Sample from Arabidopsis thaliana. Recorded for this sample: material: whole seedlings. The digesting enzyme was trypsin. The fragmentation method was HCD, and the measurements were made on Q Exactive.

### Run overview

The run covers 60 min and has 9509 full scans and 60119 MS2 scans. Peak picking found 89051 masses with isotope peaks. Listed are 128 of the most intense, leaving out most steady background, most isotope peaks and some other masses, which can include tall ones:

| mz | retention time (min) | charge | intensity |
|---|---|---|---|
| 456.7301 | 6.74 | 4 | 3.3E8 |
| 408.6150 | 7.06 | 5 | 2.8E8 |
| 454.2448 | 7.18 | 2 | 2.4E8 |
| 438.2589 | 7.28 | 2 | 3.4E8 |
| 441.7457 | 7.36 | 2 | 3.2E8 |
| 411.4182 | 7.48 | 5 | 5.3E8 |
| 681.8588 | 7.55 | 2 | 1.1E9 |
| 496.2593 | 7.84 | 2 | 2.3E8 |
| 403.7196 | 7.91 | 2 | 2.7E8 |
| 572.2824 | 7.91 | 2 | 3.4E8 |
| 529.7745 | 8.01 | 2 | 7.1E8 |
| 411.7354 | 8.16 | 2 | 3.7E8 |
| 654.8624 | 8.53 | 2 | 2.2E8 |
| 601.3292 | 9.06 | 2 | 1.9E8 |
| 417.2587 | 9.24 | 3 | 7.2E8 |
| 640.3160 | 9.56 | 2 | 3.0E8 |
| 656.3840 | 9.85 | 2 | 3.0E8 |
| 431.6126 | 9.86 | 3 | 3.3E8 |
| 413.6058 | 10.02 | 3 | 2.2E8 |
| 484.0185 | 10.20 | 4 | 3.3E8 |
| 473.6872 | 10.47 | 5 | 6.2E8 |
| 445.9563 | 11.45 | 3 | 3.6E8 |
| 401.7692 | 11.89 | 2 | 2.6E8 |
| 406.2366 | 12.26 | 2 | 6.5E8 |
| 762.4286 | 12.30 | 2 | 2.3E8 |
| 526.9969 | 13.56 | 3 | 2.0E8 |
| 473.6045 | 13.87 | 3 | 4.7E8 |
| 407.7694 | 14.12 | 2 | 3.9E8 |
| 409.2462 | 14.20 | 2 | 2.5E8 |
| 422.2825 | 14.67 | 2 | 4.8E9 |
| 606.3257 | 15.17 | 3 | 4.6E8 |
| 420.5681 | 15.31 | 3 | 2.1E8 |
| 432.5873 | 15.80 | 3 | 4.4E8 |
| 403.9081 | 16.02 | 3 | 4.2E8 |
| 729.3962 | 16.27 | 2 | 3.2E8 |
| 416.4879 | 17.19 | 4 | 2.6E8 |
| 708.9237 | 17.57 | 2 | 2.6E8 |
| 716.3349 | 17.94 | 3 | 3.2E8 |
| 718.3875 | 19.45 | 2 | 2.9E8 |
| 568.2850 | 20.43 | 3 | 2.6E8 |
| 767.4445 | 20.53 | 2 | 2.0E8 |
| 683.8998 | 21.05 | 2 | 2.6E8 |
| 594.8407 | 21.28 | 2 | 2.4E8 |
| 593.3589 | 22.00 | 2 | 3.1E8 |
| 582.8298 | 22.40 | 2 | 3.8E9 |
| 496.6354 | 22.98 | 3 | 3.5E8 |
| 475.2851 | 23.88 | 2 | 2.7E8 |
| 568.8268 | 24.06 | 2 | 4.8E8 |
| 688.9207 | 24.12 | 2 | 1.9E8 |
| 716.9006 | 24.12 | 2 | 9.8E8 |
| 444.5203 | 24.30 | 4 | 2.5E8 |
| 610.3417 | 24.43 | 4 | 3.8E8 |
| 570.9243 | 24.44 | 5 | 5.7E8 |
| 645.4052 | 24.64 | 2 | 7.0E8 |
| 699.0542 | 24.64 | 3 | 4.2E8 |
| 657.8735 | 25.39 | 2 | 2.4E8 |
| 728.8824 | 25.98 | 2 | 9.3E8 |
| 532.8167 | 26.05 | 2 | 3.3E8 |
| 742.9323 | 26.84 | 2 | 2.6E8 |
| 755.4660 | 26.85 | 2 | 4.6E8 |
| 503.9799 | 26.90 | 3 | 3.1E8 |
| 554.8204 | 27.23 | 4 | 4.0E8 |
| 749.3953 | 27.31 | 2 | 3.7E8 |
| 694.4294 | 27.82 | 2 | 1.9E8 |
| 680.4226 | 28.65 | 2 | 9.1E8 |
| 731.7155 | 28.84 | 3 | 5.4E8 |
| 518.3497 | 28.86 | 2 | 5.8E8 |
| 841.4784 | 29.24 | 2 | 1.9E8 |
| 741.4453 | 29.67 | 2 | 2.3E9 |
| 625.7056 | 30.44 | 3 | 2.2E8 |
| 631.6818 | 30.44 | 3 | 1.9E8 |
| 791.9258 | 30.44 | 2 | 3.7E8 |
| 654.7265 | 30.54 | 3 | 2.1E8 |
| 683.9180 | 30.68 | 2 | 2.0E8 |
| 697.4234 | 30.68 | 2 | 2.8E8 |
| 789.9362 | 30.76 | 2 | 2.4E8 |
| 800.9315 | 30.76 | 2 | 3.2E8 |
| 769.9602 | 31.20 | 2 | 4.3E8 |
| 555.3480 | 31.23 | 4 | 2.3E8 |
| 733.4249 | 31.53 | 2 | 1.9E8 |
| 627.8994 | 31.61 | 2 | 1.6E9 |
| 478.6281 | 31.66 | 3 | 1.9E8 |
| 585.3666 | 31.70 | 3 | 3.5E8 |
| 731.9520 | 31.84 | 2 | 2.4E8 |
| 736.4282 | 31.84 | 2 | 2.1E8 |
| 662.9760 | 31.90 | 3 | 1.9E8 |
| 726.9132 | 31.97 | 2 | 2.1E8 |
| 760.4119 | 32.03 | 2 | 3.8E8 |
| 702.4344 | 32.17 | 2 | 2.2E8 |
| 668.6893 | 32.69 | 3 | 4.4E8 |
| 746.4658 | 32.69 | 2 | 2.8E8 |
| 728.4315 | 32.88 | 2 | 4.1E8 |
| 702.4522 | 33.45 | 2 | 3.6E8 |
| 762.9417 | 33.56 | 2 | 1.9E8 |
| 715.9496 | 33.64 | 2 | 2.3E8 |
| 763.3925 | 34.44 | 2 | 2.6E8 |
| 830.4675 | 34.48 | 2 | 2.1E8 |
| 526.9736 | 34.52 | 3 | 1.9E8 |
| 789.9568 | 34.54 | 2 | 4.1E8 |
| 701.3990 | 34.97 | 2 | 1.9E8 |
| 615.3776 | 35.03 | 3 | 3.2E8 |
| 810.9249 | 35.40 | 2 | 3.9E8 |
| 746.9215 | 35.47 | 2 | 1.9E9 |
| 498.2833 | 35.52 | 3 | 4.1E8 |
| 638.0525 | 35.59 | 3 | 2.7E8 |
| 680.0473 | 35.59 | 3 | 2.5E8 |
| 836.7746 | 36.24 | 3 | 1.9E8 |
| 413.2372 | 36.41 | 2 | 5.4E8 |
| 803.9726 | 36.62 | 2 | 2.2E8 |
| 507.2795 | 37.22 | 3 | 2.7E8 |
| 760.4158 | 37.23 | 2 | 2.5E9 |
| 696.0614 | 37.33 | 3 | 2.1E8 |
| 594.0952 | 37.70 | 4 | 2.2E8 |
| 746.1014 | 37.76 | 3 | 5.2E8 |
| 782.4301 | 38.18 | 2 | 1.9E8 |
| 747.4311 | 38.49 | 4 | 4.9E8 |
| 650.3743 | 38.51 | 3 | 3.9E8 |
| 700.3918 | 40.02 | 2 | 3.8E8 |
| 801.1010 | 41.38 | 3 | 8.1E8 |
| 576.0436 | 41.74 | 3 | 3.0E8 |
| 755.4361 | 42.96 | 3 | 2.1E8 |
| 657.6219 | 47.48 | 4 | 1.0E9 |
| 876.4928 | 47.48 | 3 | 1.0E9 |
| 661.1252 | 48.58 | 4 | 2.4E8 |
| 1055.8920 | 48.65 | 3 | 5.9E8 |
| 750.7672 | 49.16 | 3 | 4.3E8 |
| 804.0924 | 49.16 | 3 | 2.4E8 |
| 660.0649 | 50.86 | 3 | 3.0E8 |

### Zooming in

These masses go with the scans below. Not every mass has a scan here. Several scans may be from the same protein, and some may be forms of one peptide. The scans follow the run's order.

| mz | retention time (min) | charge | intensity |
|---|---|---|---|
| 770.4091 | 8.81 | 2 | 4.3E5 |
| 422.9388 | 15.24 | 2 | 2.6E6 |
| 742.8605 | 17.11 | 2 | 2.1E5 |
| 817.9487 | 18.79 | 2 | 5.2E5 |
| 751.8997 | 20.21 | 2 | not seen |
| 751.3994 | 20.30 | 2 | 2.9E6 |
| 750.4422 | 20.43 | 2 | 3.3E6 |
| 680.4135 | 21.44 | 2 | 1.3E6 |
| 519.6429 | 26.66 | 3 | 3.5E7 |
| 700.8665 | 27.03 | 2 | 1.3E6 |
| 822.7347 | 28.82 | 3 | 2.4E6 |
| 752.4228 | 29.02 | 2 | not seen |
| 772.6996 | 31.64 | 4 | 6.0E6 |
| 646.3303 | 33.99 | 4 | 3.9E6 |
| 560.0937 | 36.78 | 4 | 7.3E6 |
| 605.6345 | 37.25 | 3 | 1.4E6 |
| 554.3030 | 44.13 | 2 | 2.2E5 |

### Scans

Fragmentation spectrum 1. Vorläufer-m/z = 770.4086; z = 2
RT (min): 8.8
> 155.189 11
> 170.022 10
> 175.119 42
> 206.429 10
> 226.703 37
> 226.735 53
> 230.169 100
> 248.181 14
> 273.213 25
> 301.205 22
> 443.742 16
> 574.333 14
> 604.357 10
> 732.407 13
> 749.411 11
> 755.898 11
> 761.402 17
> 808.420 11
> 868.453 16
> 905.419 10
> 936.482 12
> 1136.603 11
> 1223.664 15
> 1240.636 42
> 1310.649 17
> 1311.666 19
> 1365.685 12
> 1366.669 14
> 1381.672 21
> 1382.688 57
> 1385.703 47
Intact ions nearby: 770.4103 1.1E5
Best hit: (tmt)-SSSLQTASSSSIR, probability 0.90
Source protein: Regulator of Vps4 activity in the MVB pathway protein (ISTL4, F4JNM2)
Peak identities: 175.119 -> y1; 808.420 -> y8; 936.482 -> y9; 1136.603 -> y11; 1223.664 -> y12; 604.357 -> b4; 732.407 -> b5; 1365.685 -> b12; 761.402 -> p-H2O^2; 230.169 -> tag ion; 1366.669 -> b12+i

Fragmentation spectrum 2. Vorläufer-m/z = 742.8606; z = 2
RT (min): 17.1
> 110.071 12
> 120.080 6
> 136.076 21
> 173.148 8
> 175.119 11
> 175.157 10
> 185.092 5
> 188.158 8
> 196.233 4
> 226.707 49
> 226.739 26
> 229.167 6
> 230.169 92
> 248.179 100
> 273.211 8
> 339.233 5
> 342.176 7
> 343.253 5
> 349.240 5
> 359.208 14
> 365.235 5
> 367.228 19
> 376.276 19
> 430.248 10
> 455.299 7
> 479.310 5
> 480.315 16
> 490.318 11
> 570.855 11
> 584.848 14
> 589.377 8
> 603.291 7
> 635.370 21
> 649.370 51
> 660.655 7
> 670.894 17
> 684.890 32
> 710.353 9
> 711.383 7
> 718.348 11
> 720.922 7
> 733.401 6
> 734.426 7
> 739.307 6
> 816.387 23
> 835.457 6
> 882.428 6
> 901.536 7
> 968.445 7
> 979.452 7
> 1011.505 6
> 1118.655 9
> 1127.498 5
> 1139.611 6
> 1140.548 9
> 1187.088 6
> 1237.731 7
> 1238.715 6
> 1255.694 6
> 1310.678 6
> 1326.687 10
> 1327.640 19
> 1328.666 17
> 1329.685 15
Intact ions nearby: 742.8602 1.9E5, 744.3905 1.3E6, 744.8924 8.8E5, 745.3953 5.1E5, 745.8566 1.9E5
Best hit: (tmt)-DEEVNYFPSR, probability 0.90
Source protein: Catalase-2 (CAT2, P25819) (or a close relative)
Peak identities: 175.119 -> y1; 359.208 -> y3; 882.428 -> y7; 1011.505 -> y8; 1140.548 -> y9; 603.291 -> b3; 816.387 -> b5; 979.452 -> b6; 342.176 -> y3-NH3; 120.080 -> F immonium; 136.076 -> Y immonium; 230.169 -> tag ion

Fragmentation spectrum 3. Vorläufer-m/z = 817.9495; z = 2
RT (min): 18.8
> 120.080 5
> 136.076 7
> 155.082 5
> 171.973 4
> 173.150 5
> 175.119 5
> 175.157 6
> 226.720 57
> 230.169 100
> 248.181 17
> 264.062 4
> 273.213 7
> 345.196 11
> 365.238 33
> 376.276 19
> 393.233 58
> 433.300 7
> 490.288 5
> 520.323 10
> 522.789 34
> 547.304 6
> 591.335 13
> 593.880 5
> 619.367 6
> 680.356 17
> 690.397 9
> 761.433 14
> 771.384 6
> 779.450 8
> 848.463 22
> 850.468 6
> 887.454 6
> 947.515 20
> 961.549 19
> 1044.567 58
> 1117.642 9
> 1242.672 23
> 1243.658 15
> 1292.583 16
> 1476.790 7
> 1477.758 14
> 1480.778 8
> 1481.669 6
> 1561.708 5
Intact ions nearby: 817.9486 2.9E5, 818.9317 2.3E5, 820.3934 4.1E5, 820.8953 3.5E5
Best hit: (tmt)-YPTPPAVC(cam)SGK(tmt), probability 0.99
Source protein: Catalase-2 (CAT2, P25819)
Peak identities: 376.276 -> y1; 433.300 -> y2; 520.323 -> y3; 680.356 -> y4; 850.468 -> y6; 947.515 -> y7; 1044.567 -> y8; 522.789 -> y8^2; 1242.672 -> y10; 393.233 -> b1; 490.288 -> b2; 591.335 -> b3; 761.433 -> y5-H2O; 365.238 -> a1; 136.076 -> Y immonium; 230.169 -> tag ion; 1243.658 -> y10+i

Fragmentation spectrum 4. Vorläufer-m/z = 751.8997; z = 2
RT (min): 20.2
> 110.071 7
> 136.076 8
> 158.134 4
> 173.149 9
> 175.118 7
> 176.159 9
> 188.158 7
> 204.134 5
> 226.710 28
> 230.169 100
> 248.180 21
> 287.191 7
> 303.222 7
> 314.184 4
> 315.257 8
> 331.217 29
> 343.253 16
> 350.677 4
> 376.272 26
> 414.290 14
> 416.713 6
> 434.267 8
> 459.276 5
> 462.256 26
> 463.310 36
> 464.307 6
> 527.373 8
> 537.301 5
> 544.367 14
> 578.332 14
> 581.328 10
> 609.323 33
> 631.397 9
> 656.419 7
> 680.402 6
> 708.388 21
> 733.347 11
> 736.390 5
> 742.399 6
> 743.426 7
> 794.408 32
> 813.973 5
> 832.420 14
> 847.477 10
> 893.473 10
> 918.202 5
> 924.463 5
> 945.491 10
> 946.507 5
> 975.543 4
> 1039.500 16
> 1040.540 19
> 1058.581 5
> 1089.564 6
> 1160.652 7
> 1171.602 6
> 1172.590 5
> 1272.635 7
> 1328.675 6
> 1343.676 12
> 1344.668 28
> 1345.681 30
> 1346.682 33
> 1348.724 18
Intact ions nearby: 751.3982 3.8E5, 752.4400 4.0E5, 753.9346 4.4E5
Best hit: (tmt)-TMFVSEDSK(tmt) as its M+1 isotope, probability 0.99
Source protein: ATP-dependent zinc metalloprotease FTSH 11, chloroplastic/mitochondrial (FTSH11, Q9FGM0)
Peak identities: 376.272 -> y1; 463.310 -> y2; 578.332 -> y3; 794.408 -> y5; 893.473 -> y6; 1040.540 -> y7; 1171.602 -> y8; 331.217 -> b1; 462.256 -> b2; 609.323 -> b3; 708.388 -> b4; 924.463 -> b6; 1039.500 -> b7; 303.222 -> a1; 434.267 -> a2; 581.328 -> a3; 680.402 -> a4; 742.399 -> p-H2O^2; 230.169 -> tag ion; 464.307 -> y2+i; 1172.590 -> y8+i

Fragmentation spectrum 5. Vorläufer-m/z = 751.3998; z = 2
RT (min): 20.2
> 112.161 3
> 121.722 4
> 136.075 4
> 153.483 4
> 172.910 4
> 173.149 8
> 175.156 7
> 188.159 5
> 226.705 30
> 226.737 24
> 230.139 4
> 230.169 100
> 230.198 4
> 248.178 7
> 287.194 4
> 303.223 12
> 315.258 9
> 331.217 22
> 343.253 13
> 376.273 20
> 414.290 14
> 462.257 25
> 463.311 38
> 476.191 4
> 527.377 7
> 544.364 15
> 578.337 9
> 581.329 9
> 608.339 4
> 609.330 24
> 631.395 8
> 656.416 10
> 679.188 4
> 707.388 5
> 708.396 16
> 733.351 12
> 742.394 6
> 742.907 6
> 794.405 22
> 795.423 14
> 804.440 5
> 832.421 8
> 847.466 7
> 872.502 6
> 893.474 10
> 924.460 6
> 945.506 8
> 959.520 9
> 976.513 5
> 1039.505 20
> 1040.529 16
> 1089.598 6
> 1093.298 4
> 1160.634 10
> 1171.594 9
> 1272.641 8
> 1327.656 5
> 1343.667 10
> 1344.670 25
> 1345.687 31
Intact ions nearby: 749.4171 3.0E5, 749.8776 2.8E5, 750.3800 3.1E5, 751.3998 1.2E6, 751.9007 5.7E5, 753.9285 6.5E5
Best hit: (tmt)-TMFVSEDSK(tmt), probability 0.99
Source protein: ATP-dependent zinc metalloprotease FTSH 11, chloroplastic/mitochondrial (FTSH11, Q9FGM0)
Peak identities: 376.273 -> y1; 463.311 -> y2; 578.337 -> y3; 707.388 -> y4; 794.405 -> y5; 893.474 -> y6; 1040.529 -> y7; 1171.594 -> y8; 331.217 -> b1; 462.257 -> b2; 609.330 -> b3; 708.396 -> b4; 795.423 -> b5; 924.460 -> b6; 1039.505 -> b7; 303.223 -> a1; 581.329 -> a3; 742.394 -> p-H2O^2; 742.907 -> p-NH3^2; 230.169 -> tag ion
Likely also present: (tmt)-IALESESPAK(tmt), charge 2, m/z 751.94; its peaks: 414.290 -> b2; 527.377 -> b3; 544.364 -> y3; 631.395 -> y4; 656.416 -> b4; 847.466 -> y6; 872.502 -> b6; 959.520 -> b7; 976.513 -> y7; 1089.598 -> y8; 1160.634 -> y9

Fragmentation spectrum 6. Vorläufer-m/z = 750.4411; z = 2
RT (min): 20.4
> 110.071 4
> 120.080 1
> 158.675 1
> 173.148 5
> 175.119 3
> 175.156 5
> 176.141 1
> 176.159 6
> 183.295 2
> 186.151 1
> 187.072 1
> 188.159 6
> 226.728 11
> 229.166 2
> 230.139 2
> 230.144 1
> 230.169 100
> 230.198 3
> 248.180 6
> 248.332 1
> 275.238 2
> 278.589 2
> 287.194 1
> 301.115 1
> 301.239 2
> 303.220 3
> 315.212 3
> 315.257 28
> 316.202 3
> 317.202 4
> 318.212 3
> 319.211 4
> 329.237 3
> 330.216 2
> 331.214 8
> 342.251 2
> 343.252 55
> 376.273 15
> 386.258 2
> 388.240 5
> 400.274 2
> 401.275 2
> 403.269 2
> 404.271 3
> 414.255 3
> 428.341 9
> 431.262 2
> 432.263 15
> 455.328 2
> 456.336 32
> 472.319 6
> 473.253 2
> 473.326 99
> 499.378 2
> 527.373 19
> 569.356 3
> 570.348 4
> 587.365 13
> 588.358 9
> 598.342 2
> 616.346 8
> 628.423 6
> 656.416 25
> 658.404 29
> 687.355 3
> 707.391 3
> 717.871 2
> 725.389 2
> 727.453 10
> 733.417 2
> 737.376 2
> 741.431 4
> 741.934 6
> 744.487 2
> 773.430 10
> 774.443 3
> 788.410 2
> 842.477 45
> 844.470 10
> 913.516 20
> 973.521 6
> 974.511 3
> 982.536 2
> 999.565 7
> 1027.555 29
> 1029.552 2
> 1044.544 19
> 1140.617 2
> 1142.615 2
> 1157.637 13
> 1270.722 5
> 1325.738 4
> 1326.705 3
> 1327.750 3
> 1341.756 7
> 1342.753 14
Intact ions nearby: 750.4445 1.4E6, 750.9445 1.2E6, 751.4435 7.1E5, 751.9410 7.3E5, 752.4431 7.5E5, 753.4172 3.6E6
Best hit: (tmt)-LIAEADANPK(tmt), probability 0.99
Source protein: ATP-dependent zinc metalloprotease FTSH 11, chloroplastic/mitochondrial (FTSH11, Q9FGM0)
Peak identities: 376.273 -> y1; 473.326 -> y2; 587.365 -> y3; 658.404 -> y4; 773.430 -> y5; 844.470 -> y6; 1044.544 -> y8; 1157.637 -> y9; 343.252 -> b1; 456.336 -> b2; 527.373 -> b3; 656.416 -> b4; 727.453 -> b5; 842.477 -> b6; 913.516 -> b7; 1027.555 -> b8; 569.356 -> y3-H2O; 570.348 -> y3-NH3; 315.257 -> a1; 428.341 -> a2; 499.378 -> a3; 628.423 -> a4; 999.565 -> a8; 741.431 -> p-H2O^2; 741.934 -> p-NH3^2; 187.072 -> int AD; 301.115 -> int DAN; 230.169 -> tag ion; 588.358 -> y3+i; 774.443 -> y5+i

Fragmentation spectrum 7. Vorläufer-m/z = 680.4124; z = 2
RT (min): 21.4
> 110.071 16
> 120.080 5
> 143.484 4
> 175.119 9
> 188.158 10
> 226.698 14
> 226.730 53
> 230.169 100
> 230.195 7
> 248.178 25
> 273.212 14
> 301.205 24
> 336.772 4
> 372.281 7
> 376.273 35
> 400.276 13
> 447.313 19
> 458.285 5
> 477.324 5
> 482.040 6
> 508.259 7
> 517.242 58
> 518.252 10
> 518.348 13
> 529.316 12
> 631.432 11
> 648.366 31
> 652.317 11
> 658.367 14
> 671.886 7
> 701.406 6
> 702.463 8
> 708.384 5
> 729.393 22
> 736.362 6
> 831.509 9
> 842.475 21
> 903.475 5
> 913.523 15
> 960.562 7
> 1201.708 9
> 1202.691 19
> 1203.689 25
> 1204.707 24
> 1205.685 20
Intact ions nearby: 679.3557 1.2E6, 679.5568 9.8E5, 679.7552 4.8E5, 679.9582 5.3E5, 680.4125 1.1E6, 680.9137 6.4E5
Best hit: (tmt)-AVEEALAAK(tmt), probability 0.99
Source protein: FHA domain-containing protein DDL (DDL, Q8W4D8)
Peak identities: 376.273 -> y1; 447.313 -> y2; 518.348 -> y3; 631.432 -> y4; 702.463 -> y5; 831.509 -> y6; 960.562 -> y7; 301.205 -> b1; 400.276 -> b2; 529.316 -> b3; 658.367 -> b4; 729.393 -> b5; 842.475 -> b6; 913.523 -> b7; 273.212 -> a1; 372.281 -> a2; 701.406 -> a5; 230.169 -> tag ion

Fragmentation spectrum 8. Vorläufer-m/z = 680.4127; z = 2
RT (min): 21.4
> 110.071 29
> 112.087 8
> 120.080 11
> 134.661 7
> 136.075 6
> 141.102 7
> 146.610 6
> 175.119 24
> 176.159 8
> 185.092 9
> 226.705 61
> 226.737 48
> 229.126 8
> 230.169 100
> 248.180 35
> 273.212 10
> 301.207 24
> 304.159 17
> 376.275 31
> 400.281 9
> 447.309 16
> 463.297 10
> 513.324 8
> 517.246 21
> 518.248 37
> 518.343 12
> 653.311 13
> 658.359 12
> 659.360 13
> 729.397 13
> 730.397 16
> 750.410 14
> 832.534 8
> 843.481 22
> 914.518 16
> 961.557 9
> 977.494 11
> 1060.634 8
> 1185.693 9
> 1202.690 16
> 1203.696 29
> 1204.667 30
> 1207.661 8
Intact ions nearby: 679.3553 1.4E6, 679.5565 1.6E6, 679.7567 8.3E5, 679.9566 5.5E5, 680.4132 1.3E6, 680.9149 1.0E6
The same precursor as scan 7 and at about the same time. The peaks in common include scan 7's b1, b4, b5, y1 and y2.
Best hit: (tmt)-AVEEALAAK(tmt), probability 0.99
Source protein: FHA domain-containing protein DDL (DDL, Q8W4D8)
Peak identities: 376.275 -> y1; 447.309 -> y2; 301.207 -> b1; 658.359 -> b4; 729.397 -> b5; 273.212 -> a1; 230.169 -> tag ion

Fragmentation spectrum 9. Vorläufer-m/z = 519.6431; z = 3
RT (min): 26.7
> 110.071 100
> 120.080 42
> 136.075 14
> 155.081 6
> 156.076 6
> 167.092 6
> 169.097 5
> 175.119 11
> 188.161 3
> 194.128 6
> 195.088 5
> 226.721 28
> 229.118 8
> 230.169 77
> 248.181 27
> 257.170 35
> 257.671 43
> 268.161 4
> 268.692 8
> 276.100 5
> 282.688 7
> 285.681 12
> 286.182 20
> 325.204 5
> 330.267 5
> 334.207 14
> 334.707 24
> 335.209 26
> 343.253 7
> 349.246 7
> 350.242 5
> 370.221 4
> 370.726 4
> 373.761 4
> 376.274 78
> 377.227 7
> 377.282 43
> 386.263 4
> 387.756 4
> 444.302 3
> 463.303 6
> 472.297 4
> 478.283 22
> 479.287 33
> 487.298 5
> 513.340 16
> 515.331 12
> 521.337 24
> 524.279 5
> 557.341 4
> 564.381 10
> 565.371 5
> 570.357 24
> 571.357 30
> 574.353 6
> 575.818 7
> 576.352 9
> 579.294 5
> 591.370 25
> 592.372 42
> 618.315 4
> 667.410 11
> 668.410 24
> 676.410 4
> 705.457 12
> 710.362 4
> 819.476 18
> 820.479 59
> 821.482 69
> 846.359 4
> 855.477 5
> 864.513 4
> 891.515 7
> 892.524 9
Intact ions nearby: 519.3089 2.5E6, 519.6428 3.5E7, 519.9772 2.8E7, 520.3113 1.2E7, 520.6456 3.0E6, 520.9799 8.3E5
Best hit: (tmt)-FTILDAPGHK(tmt), probability 0.99
Source protein: T10O22.4 (Q9LM39)
Peak identities: 376.274 -> y1; 513.340 -> y2; 257.170 -> y2^2; 570.357 -> y3; 285.681 -> y3^2; 667.410 -> y4; 334.207 -> y4^2; 478.283 -> b2; 591.370 -> b3; 819.476 -> b5; 349.246 -> a1; 110.071 -> H immonium; 120.080 -> F immonium; 230.169 -> tag ion; 377.282 -> y1+i

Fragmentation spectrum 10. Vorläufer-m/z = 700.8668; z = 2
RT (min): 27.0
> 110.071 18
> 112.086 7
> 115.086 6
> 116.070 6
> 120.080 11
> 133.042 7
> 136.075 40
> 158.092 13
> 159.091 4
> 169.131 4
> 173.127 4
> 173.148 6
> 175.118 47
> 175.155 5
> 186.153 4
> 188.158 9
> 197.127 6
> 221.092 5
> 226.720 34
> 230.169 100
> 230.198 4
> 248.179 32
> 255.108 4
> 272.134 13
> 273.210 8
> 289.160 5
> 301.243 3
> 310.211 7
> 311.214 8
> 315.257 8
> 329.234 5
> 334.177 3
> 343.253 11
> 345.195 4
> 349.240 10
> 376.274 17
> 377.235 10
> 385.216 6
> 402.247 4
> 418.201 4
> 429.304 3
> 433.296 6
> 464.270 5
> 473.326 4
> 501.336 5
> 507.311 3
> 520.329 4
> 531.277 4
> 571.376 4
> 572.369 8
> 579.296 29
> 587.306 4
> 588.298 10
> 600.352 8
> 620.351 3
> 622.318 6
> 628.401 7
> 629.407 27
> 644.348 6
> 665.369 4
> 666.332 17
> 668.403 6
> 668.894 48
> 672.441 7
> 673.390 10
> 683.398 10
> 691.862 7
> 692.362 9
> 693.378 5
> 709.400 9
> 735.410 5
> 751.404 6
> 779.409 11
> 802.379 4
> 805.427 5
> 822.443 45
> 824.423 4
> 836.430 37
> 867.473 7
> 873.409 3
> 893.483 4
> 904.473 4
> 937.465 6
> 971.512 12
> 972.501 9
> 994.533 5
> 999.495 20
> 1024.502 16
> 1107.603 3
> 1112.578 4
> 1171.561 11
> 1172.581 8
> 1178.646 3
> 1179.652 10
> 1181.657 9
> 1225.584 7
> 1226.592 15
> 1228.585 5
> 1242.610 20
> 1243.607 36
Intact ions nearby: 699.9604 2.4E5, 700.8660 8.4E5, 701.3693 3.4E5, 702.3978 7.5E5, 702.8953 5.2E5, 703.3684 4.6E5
Best hit: (tmt)-FSDSLGYLNR, probability 0.99
Source protein: Glutamyl-tRNA reductase (AT9943_LOCUS8175, A0A7G2EGJ3)
Peak identities: 175.118 -> y1; 289.160 -> y2; 402.247 -> y3; 735.410 -> y6; 822.443 -> y7; 937.465 -> y8; 1024.502 -> y9; 377.235 -> b1; 464.270 -> b2; 579.296 -> b3; 666.332 -> b4; 779.409 -> b5; 836.430 -> b6; 999.495 -> b7; 1112.578 -> b8; 158.092 -> y1-NH3; 272.134 -> y2-NH3; 385.216 -> y3-NH3; 805.427 -> y7-NH3; 349.240 -> a1; 971.512 -> a7; 691.862 -> p-H2O^2; 692.362 -> p-NH3^2; 334.177 -> int LGY; 112.086 -> R-NH3 immonium; 120.080 -> F immonium; 136.075 -> Y immonium; 230.169 -> tag ion; 972.501 -> a7+i

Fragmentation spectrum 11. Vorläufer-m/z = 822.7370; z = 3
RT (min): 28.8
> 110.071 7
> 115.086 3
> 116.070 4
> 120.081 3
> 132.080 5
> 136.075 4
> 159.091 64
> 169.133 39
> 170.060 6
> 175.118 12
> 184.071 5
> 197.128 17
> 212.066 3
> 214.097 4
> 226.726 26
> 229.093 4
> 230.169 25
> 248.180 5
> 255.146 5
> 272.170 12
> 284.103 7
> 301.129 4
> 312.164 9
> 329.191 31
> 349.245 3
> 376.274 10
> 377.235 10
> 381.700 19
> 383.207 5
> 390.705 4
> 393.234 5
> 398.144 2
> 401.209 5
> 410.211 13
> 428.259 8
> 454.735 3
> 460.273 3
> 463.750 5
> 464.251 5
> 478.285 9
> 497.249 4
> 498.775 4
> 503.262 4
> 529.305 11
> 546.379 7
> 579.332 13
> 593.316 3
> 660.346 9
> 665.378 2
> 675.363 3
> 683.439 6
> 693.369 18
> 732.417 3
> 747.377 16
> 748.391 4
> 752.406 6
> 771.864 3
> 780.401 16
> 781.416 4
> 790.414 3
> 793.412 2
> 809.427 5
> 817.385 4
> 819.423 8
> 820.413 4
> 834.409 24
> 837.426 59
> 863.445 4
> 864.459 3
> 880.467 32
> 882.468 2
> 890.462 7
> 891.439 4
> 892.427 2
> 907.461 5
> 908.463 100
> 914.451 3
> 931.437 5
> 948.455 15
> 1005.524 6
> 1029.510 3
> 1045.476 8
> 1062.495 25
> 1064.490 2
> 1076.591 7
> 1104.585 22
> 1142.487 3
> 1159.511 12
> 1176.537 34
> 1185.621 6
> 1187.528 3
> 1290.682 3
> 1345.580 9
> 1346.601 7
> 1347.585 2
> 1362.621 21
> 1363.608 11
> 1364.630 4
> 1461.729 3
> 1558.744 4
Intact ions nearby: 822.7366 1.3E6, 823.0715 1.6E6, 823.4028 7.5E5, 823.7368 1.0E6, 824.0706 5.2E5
Best hit: (tmt)-FTTNSGAPVWNNNSSMTVGPR, probability 0.99
Source protein: Catalase-2 (CAT2, P25819)
Peak identities: 175.118 -> y1; 272.170 -> y2; 329.191 -> y3; 428.259 -> y4; 529.305 -> y5; 660.346 -> y6; 747.377 -> y7; 834.409 -> y8; 948.455 -> y9; 1062.495 -> y10; 1176.537 -> y11; 1362.621 -> y12; 1558.744 -> y14; 1045.476 -> y20^2; 377.235 -> b1; 478.285 -> b2; 579.332 -> b3; 693.369 -> b4; 780.401 -> b5; 837.426 -> b6; 908.463 -> b7; 1005.524 -> b8; 1104.585 -> b9; 255.146 -> y2-NH3; 312.164 -> y3-NH3; 817.385 -> y8-NH3; 1159.511 -> y11-NH3; 1345.580 -> y12-NH3; 460.273 -> b2-H2O; 675.363 -> b4-H2O; 819.423 -> b6-H2O; 890.462 -> b7-H2O; 891.439 -> b7-NH3; 349.245 -> a1; 665.378 -> a4; 752.406 -> a5; 809.427 -> a6; 880.467 -> a7; 1076.591 -> a9; 169.133 -> int PV-CO; 197.128 -> int PV; 229.093 -> int NN; 301.129 -> int WN; 383.207 -> int PVW; 497.249 -> int PVWN; 120.081 -> F immonium; 159.091 -> W immonium; 230.169 -> tag ion; 748.391 -> y7+i; 781.416 -> b5+i; 820.413 -> b6-H2O+i; 1346.601 -> y12-NH3+i; 1347.585 -> y12-NH3+2i; 1363.608 -> y12+i; 1364.630 -> y12+2i

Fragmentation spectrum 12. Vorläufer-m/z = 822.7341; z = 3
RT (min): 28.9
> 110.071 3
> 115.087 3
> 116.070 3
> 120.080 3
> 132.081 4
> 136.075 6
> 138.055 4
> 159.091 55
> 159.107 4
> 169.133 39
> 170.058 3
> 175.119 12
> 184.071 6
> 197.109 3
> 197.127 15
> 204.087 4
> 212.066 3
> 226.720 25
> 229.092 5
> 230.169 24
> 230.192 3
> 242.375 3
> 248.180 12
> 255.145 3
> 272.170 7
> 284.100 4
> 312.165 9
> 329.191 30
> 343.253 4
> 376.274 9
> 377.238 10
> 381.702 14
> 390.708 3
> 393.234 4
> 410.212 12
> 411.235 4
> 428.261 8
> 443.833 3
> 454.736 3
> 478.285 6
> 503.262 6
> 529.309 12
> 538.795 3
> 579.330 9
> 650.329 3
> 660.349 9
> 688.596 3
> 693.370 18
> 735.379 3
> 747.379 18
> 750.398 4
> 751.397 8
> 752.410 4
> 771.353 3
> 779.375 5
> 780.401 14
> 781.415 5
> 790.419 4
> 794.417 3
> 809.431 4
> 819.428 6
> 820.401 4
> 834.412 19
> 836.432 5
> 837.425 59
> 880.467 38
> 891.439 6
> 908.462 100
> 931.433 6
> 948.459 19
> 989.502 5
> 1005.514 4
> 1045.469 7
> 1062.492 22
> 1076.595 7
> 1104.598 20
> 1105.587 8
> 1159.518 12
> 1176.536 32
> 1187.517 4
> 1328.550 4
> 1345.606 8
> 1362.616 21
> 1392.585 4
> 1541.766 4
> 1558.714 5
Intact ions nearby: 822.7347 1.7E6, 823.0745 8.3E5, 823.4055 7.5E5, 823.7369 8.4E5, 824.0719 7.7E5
The same precursor as scan 11 and at about the same time. The peaks in common include scan 11's y7, y8, y9, y10, y11, y12, y14 and y20^2.
Best hit: (tmt)-FTTNSGAPVWNNNSSMTVGPR, probability 0.99
Source protein: Catalase-2 (CAT2, P25819)
Peak identities: 175.119 -> y1; 272.170 -> y2; 329.191 -> y3; 428.261 -> y4; 529.309 -> y5; 660.349 -> y6; 747.379 -> y7; 834.412 -> y8; 948.459 -> y9; 1062.492 -> y10; 1176.536 -> y11; 1362.616 -> y12; 1558.714 -> y14; 1045.469 -> y20^2; 377.238 -> b1; 478.285 -> b2; 579.330 -> b3; 693.370 -> b4; 780.401 -> b5; 837.425 -> b6; 908.462 -> b7; 1005.514 -> b8; 1104.598 -> b9; 255.145 -> y2-NH3; 312.165 -> y3-NH3; 411.235 -> y4-NH3; 931.433 -> y9-NH3; 1159.518 -> y11-NH3; 1345.606 -> y12-NH3; 771.353 -> y14-NH3^2; 819.428 -> b6-H2O; 820.401 -> b6-NH3; 891.439 -> b7-NH3; 752.410 -> a5; 809.431 -> a6; 880.467 -> a7; 1076.595 -> a9; 169.133 -> int PV-CO; 197.127 -> int PV; 229.092 -> int NN; 120.080 -> F immonium; 159.091 -> W immonium; 230.169 -> tag ion; 781.415 -> b5+i; 1105.587 -> b9+i

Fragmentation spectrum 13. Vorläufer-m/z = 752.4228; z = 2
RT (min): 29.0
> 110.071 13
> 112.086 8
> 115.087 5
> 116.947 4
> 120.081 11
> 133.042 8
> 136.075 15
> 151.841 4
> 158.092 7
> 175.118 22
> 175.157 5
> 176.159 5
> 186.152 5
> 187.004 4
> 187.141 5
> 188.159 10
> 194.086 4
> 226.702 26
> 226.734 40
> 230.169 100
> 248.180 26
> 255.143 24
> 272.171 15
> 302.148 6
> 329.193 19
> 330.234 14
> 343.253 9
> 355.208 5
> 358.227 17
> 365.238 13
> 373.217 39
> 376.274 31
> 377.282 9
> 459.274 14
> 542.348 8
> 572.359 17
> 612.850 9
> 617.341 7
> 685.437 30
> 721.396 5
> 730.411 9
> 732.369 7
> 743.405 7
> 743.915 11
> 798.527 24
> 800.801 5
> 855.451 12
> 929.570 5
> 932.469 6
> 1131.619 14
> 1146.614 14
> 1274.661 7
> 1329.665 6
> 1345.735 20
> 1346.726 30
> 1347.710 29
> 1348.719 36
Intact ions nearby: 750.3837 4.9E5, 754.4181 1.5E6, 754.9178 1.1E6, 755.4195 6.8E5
Best hit: (tmt)-QTLLLMSDTPR, probability 0.99
Source protein: Putative ion channel POLLUX-like 1 (At5g02940, Q8VZM7)
Peak identities: 175.118 -> y1; 272.171 -> y2; 373.217 -> y3; 932.469 -> y8; 1146.614 -> y10; 358.227 -> b1; 459.274 -> b2; 572.359 -> b3; 685.437 -> b4; 798.527 -> b5; 929.570 -> b6; 1131.619 -> b8; 158.092 -> y1-NH3; 255.143 -> y2-NH3; 355.208 -> y3-H2O; 330.234 -> a1; 743.405 -> p-H2O^2; 743.915 -> p-NH3^2; 112.086 -> R-NH3 immonium; 230.169 -> tag ion

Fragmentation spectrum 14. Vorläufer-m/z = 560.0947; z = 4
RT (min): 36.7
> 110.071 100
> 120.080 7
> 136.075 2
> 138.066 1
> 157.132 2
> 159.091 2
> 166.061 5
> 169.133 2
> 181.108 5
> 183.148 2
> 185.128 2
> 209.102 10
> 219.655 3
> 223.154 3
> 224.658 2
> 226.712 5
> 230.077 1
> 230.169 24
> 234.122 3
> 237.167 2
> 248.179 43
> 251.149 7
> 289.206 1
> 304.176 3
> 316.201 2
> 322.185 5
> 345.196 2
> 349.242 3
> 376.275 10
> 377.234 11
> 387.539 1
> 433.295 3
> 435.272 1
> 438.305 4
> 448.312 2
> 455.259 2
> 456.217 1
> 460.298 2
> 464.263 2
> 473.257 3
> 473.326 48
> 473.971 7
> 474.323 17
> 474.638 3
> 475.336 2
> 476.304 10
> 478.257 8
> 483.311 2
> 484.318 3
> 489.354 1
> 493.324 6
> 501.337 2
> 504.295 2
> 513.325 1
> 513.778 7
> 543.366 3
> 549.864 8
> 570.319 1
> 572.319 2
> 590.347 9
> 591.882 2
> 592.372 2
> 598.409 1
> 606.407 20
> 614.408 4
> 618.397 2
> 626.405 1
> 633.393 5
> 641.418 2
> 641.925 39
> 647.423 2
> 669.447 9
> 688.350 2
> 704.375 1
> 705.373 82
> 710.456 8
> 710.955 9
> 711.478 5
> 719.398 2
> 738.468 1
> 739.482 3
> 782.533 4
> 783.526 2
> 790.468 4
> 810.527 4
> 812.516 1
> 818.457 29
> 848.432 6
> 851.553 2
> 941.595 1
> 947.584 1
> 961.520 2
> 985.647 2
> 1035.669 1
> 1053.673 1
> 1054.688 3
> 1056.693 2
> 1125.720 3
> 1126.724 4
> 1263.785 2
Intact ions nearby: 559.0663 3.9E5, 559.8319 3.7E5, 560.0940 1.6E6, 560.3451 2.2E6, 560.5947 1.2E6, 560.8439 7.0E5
Best hit: (tmt)-RLEK(tmt)LIAE(-h2o)ADANPK(tmt), probability 0.50; else (tmt)-RLEK(tmt)LIAEAD(-h2o)ANPK(tmt), probability 0.40
Positional isomers that this scan does not fully resolve.
Source protein: ATP-dependent zinc metalloprotease FTSH 11, chloroplastic/mitochondrial (FTSH11, Q9FGM0)
Peak identities (top candidate): 376.275 -> y1; 473.326 -> y2; 237.167 -> y2^2; 478.257 -> y7^2; 513.778 -> y8^2; 570.319 -> y9^2; 985.647 -> b4; 493.324 -> b4^2; 549.864 -> b5^2; 606.407 -> b6^2; 641.925 -> b7^2; 790.468 -> b10^2; 484.318 -> b4-H2O^2; 633.393 -> b7-NH3^2; 230.169 -> tag ion; 474.323 -> y2+i

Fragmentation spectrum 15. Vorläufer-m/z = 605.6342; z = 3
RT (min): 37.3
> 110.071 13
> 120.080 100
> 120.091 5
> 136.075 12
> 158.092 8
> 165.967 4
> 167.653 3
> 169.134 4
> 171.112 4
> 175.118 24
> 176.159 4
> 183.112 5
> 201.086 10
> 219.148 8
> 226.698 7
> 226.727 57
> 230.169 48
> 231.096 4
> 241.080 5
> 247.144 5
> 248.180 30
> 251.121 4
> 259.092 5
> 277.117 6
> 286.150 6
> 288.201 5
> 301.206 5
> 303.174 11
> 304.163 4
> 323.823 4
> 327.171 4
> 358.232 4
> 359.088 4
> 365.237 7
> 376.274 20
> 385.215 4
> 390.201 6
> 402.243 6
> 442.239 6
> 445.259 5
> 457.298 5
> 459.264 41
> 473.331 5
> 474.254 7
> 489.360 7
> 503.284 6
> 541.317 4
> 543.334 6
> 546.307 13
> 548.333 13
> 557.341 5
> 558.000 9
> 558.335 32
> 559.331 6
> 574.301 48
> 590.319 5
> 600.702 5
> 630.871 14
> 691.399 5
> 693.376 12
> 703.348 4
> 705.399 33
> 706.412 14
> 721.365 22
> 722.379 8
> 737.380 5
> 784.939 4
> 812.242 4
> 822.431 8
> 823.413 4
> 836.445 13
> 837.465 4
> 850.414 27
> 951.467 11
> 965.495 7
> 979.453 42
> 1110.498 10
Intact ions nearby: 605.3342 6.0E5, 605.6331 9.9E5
Best hit: (tmt)-AGSEFEEMFVGVGAR, probability 0.99
Source protein: ATP-dependent zinc metalloprotease FTSH 11, chloroplastic/mitochondrial (FTSH11, Q9FGM0)
Peak identities: 175.118 -> y1; 303.174 -> y3; 402.243 -> y4; 459.264 -> y5; 558.335 -> y6; 705.399 -> y7; 836.445 -> y8; 965.495 -> y9; 301.206 -> b1; 358.232 -> b2; 445.259 -> b3; 574.301 -> b4; 721.365 -> b5; 850.414 -> b6; 979.453 -> b7; 1110.498 -> b8; 158.092 -> y1-NH3; 286.150 -> y3-NH3; 385.215 -> y4-NH3; 442.239 -> y5-NH3; 541.317 -> y6-NH3; 703.348 -> b5-H2O; 546.307 -> a4; 693.376 -> a5; 951.467 -> a7; 219.148 -> int FV-CO; 231.096 -> int EE-CO; 241.080 -> int EE-H2O; 247.144 -> int FV; 259.092 -> int EE; 277.117 -> int EF; 304.163 -> int FVG; 120.080 -> F immonium; 230.169 -> tag ion; 559.331 -> y6+i; 706.412 -> y7+i; 722.379 -> b5+i

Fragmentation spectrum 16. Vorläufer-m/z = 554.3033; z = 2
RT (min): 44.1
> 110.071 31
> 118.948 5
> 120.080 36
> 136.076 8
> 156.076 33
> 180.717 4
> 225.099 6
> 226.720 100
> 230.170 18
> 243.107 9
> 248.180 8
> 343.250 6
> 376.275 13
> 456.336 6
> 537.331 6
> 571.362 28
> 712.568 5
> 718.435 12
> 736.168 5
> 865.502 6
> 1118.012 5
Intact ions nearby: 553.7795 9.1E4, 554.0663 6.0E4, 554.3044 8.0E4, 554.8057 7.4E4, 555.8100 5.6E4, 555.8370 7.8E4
Best hit: (tmt)-ILDFFSH, probability 0.99
Source protein: Catalase-2 (CAT2, P25819) (or a close relative)
Peak identities: 156.076 -> y1; 243.107 -> y2; 343.250 -> b1; 456.336 -> b2; 571.362 -> b3; 718.435 -> b4; 865.502 -> b5; 225.099 -> y2-H2O; 110.071 -> H immonium; 120.080 -> F immonium; 230.170 -> tag ion

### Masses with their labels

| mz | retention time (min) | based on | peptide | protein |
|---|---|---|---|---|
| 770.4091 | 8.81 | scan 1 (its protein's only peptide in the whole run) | (tmt)-SSSLQTASSSSIR | ISTL4 (rests on one peptide) |
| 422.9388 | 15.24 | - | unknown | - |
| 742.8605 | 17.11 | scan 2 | (tmt)-DEEVNYFPSR | CAT2 (or a close relative) |
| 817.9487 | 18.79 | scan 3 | (tmt)-YPTPPAVC(cam)SGK(tmt) | CAT2 |
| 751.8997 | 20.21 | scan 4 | (tmt)-TMFVSEDSK(tmt) as its M+1 isotope | FTSH11 |
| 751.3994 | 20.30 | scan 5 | (tmt)-TMFVSEDSK(tmt) | FTSH11 |
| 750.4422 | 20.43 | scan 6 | (tmt)-LIAEADANPK(tmt) | FTSH11 |
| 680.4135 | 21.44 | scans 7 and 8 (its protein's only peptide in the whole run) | (tmt)-AVEEALAAK(tmt) | DDL (rests on one peptide) |
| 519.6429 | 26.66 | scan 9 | (tmt)-FTILDAPGHK(tmt) | T10O22.4 (Q9LM39) |
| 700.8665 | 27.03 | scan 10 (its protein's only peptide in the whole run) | (tmt)-FSDSLGYLNR | Glutamyl-tRNA reductase (A0A7G2EGJ3) (rests on one peptide) |
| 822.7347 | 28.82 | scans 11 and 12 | (tmt)-FTTNSGAPVWNNNSSMTVGPR | CAT2 |
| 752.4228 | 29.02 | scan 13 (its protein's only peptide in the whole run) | (tmt)-QTLLLMSDTPR | At5g02940 (rests on one peptide) |
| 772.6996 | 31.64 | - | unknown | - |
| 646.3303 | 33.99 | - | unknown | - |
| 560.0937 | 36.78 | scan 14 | (tmt)-RLEK(tmt)LIAE(-h2o)ADANPK(tmt) (site uncertain) | FTSH11 |
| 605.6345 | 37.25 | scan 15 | (tmt)-AGSEFEEMFVGVGAR | FTSH11 |
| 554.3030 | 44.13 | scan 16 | (tmt)-ILDFFSH | CAT2 (or a close relative) |

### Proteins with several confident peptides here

- Scans 2, 3, 11, 12 and 16: 4 peptides of Catalase-2 (CAT2, P25819). These scans cover residues 17-37, 172-178, 387-396 and 406-416 of its 492 residues. 2 of the peptides could also come from a close relative.
- Scans 4, 5, 6, 14 and 15: 4 peptides of ATP-dependent zinc metalloprotease FTSH 11, chloroplastic/mitochondrial (FTSH11, Q9FGM0). These scans cover residues 175-188, 427-441 and 606-614 of its 806 residues.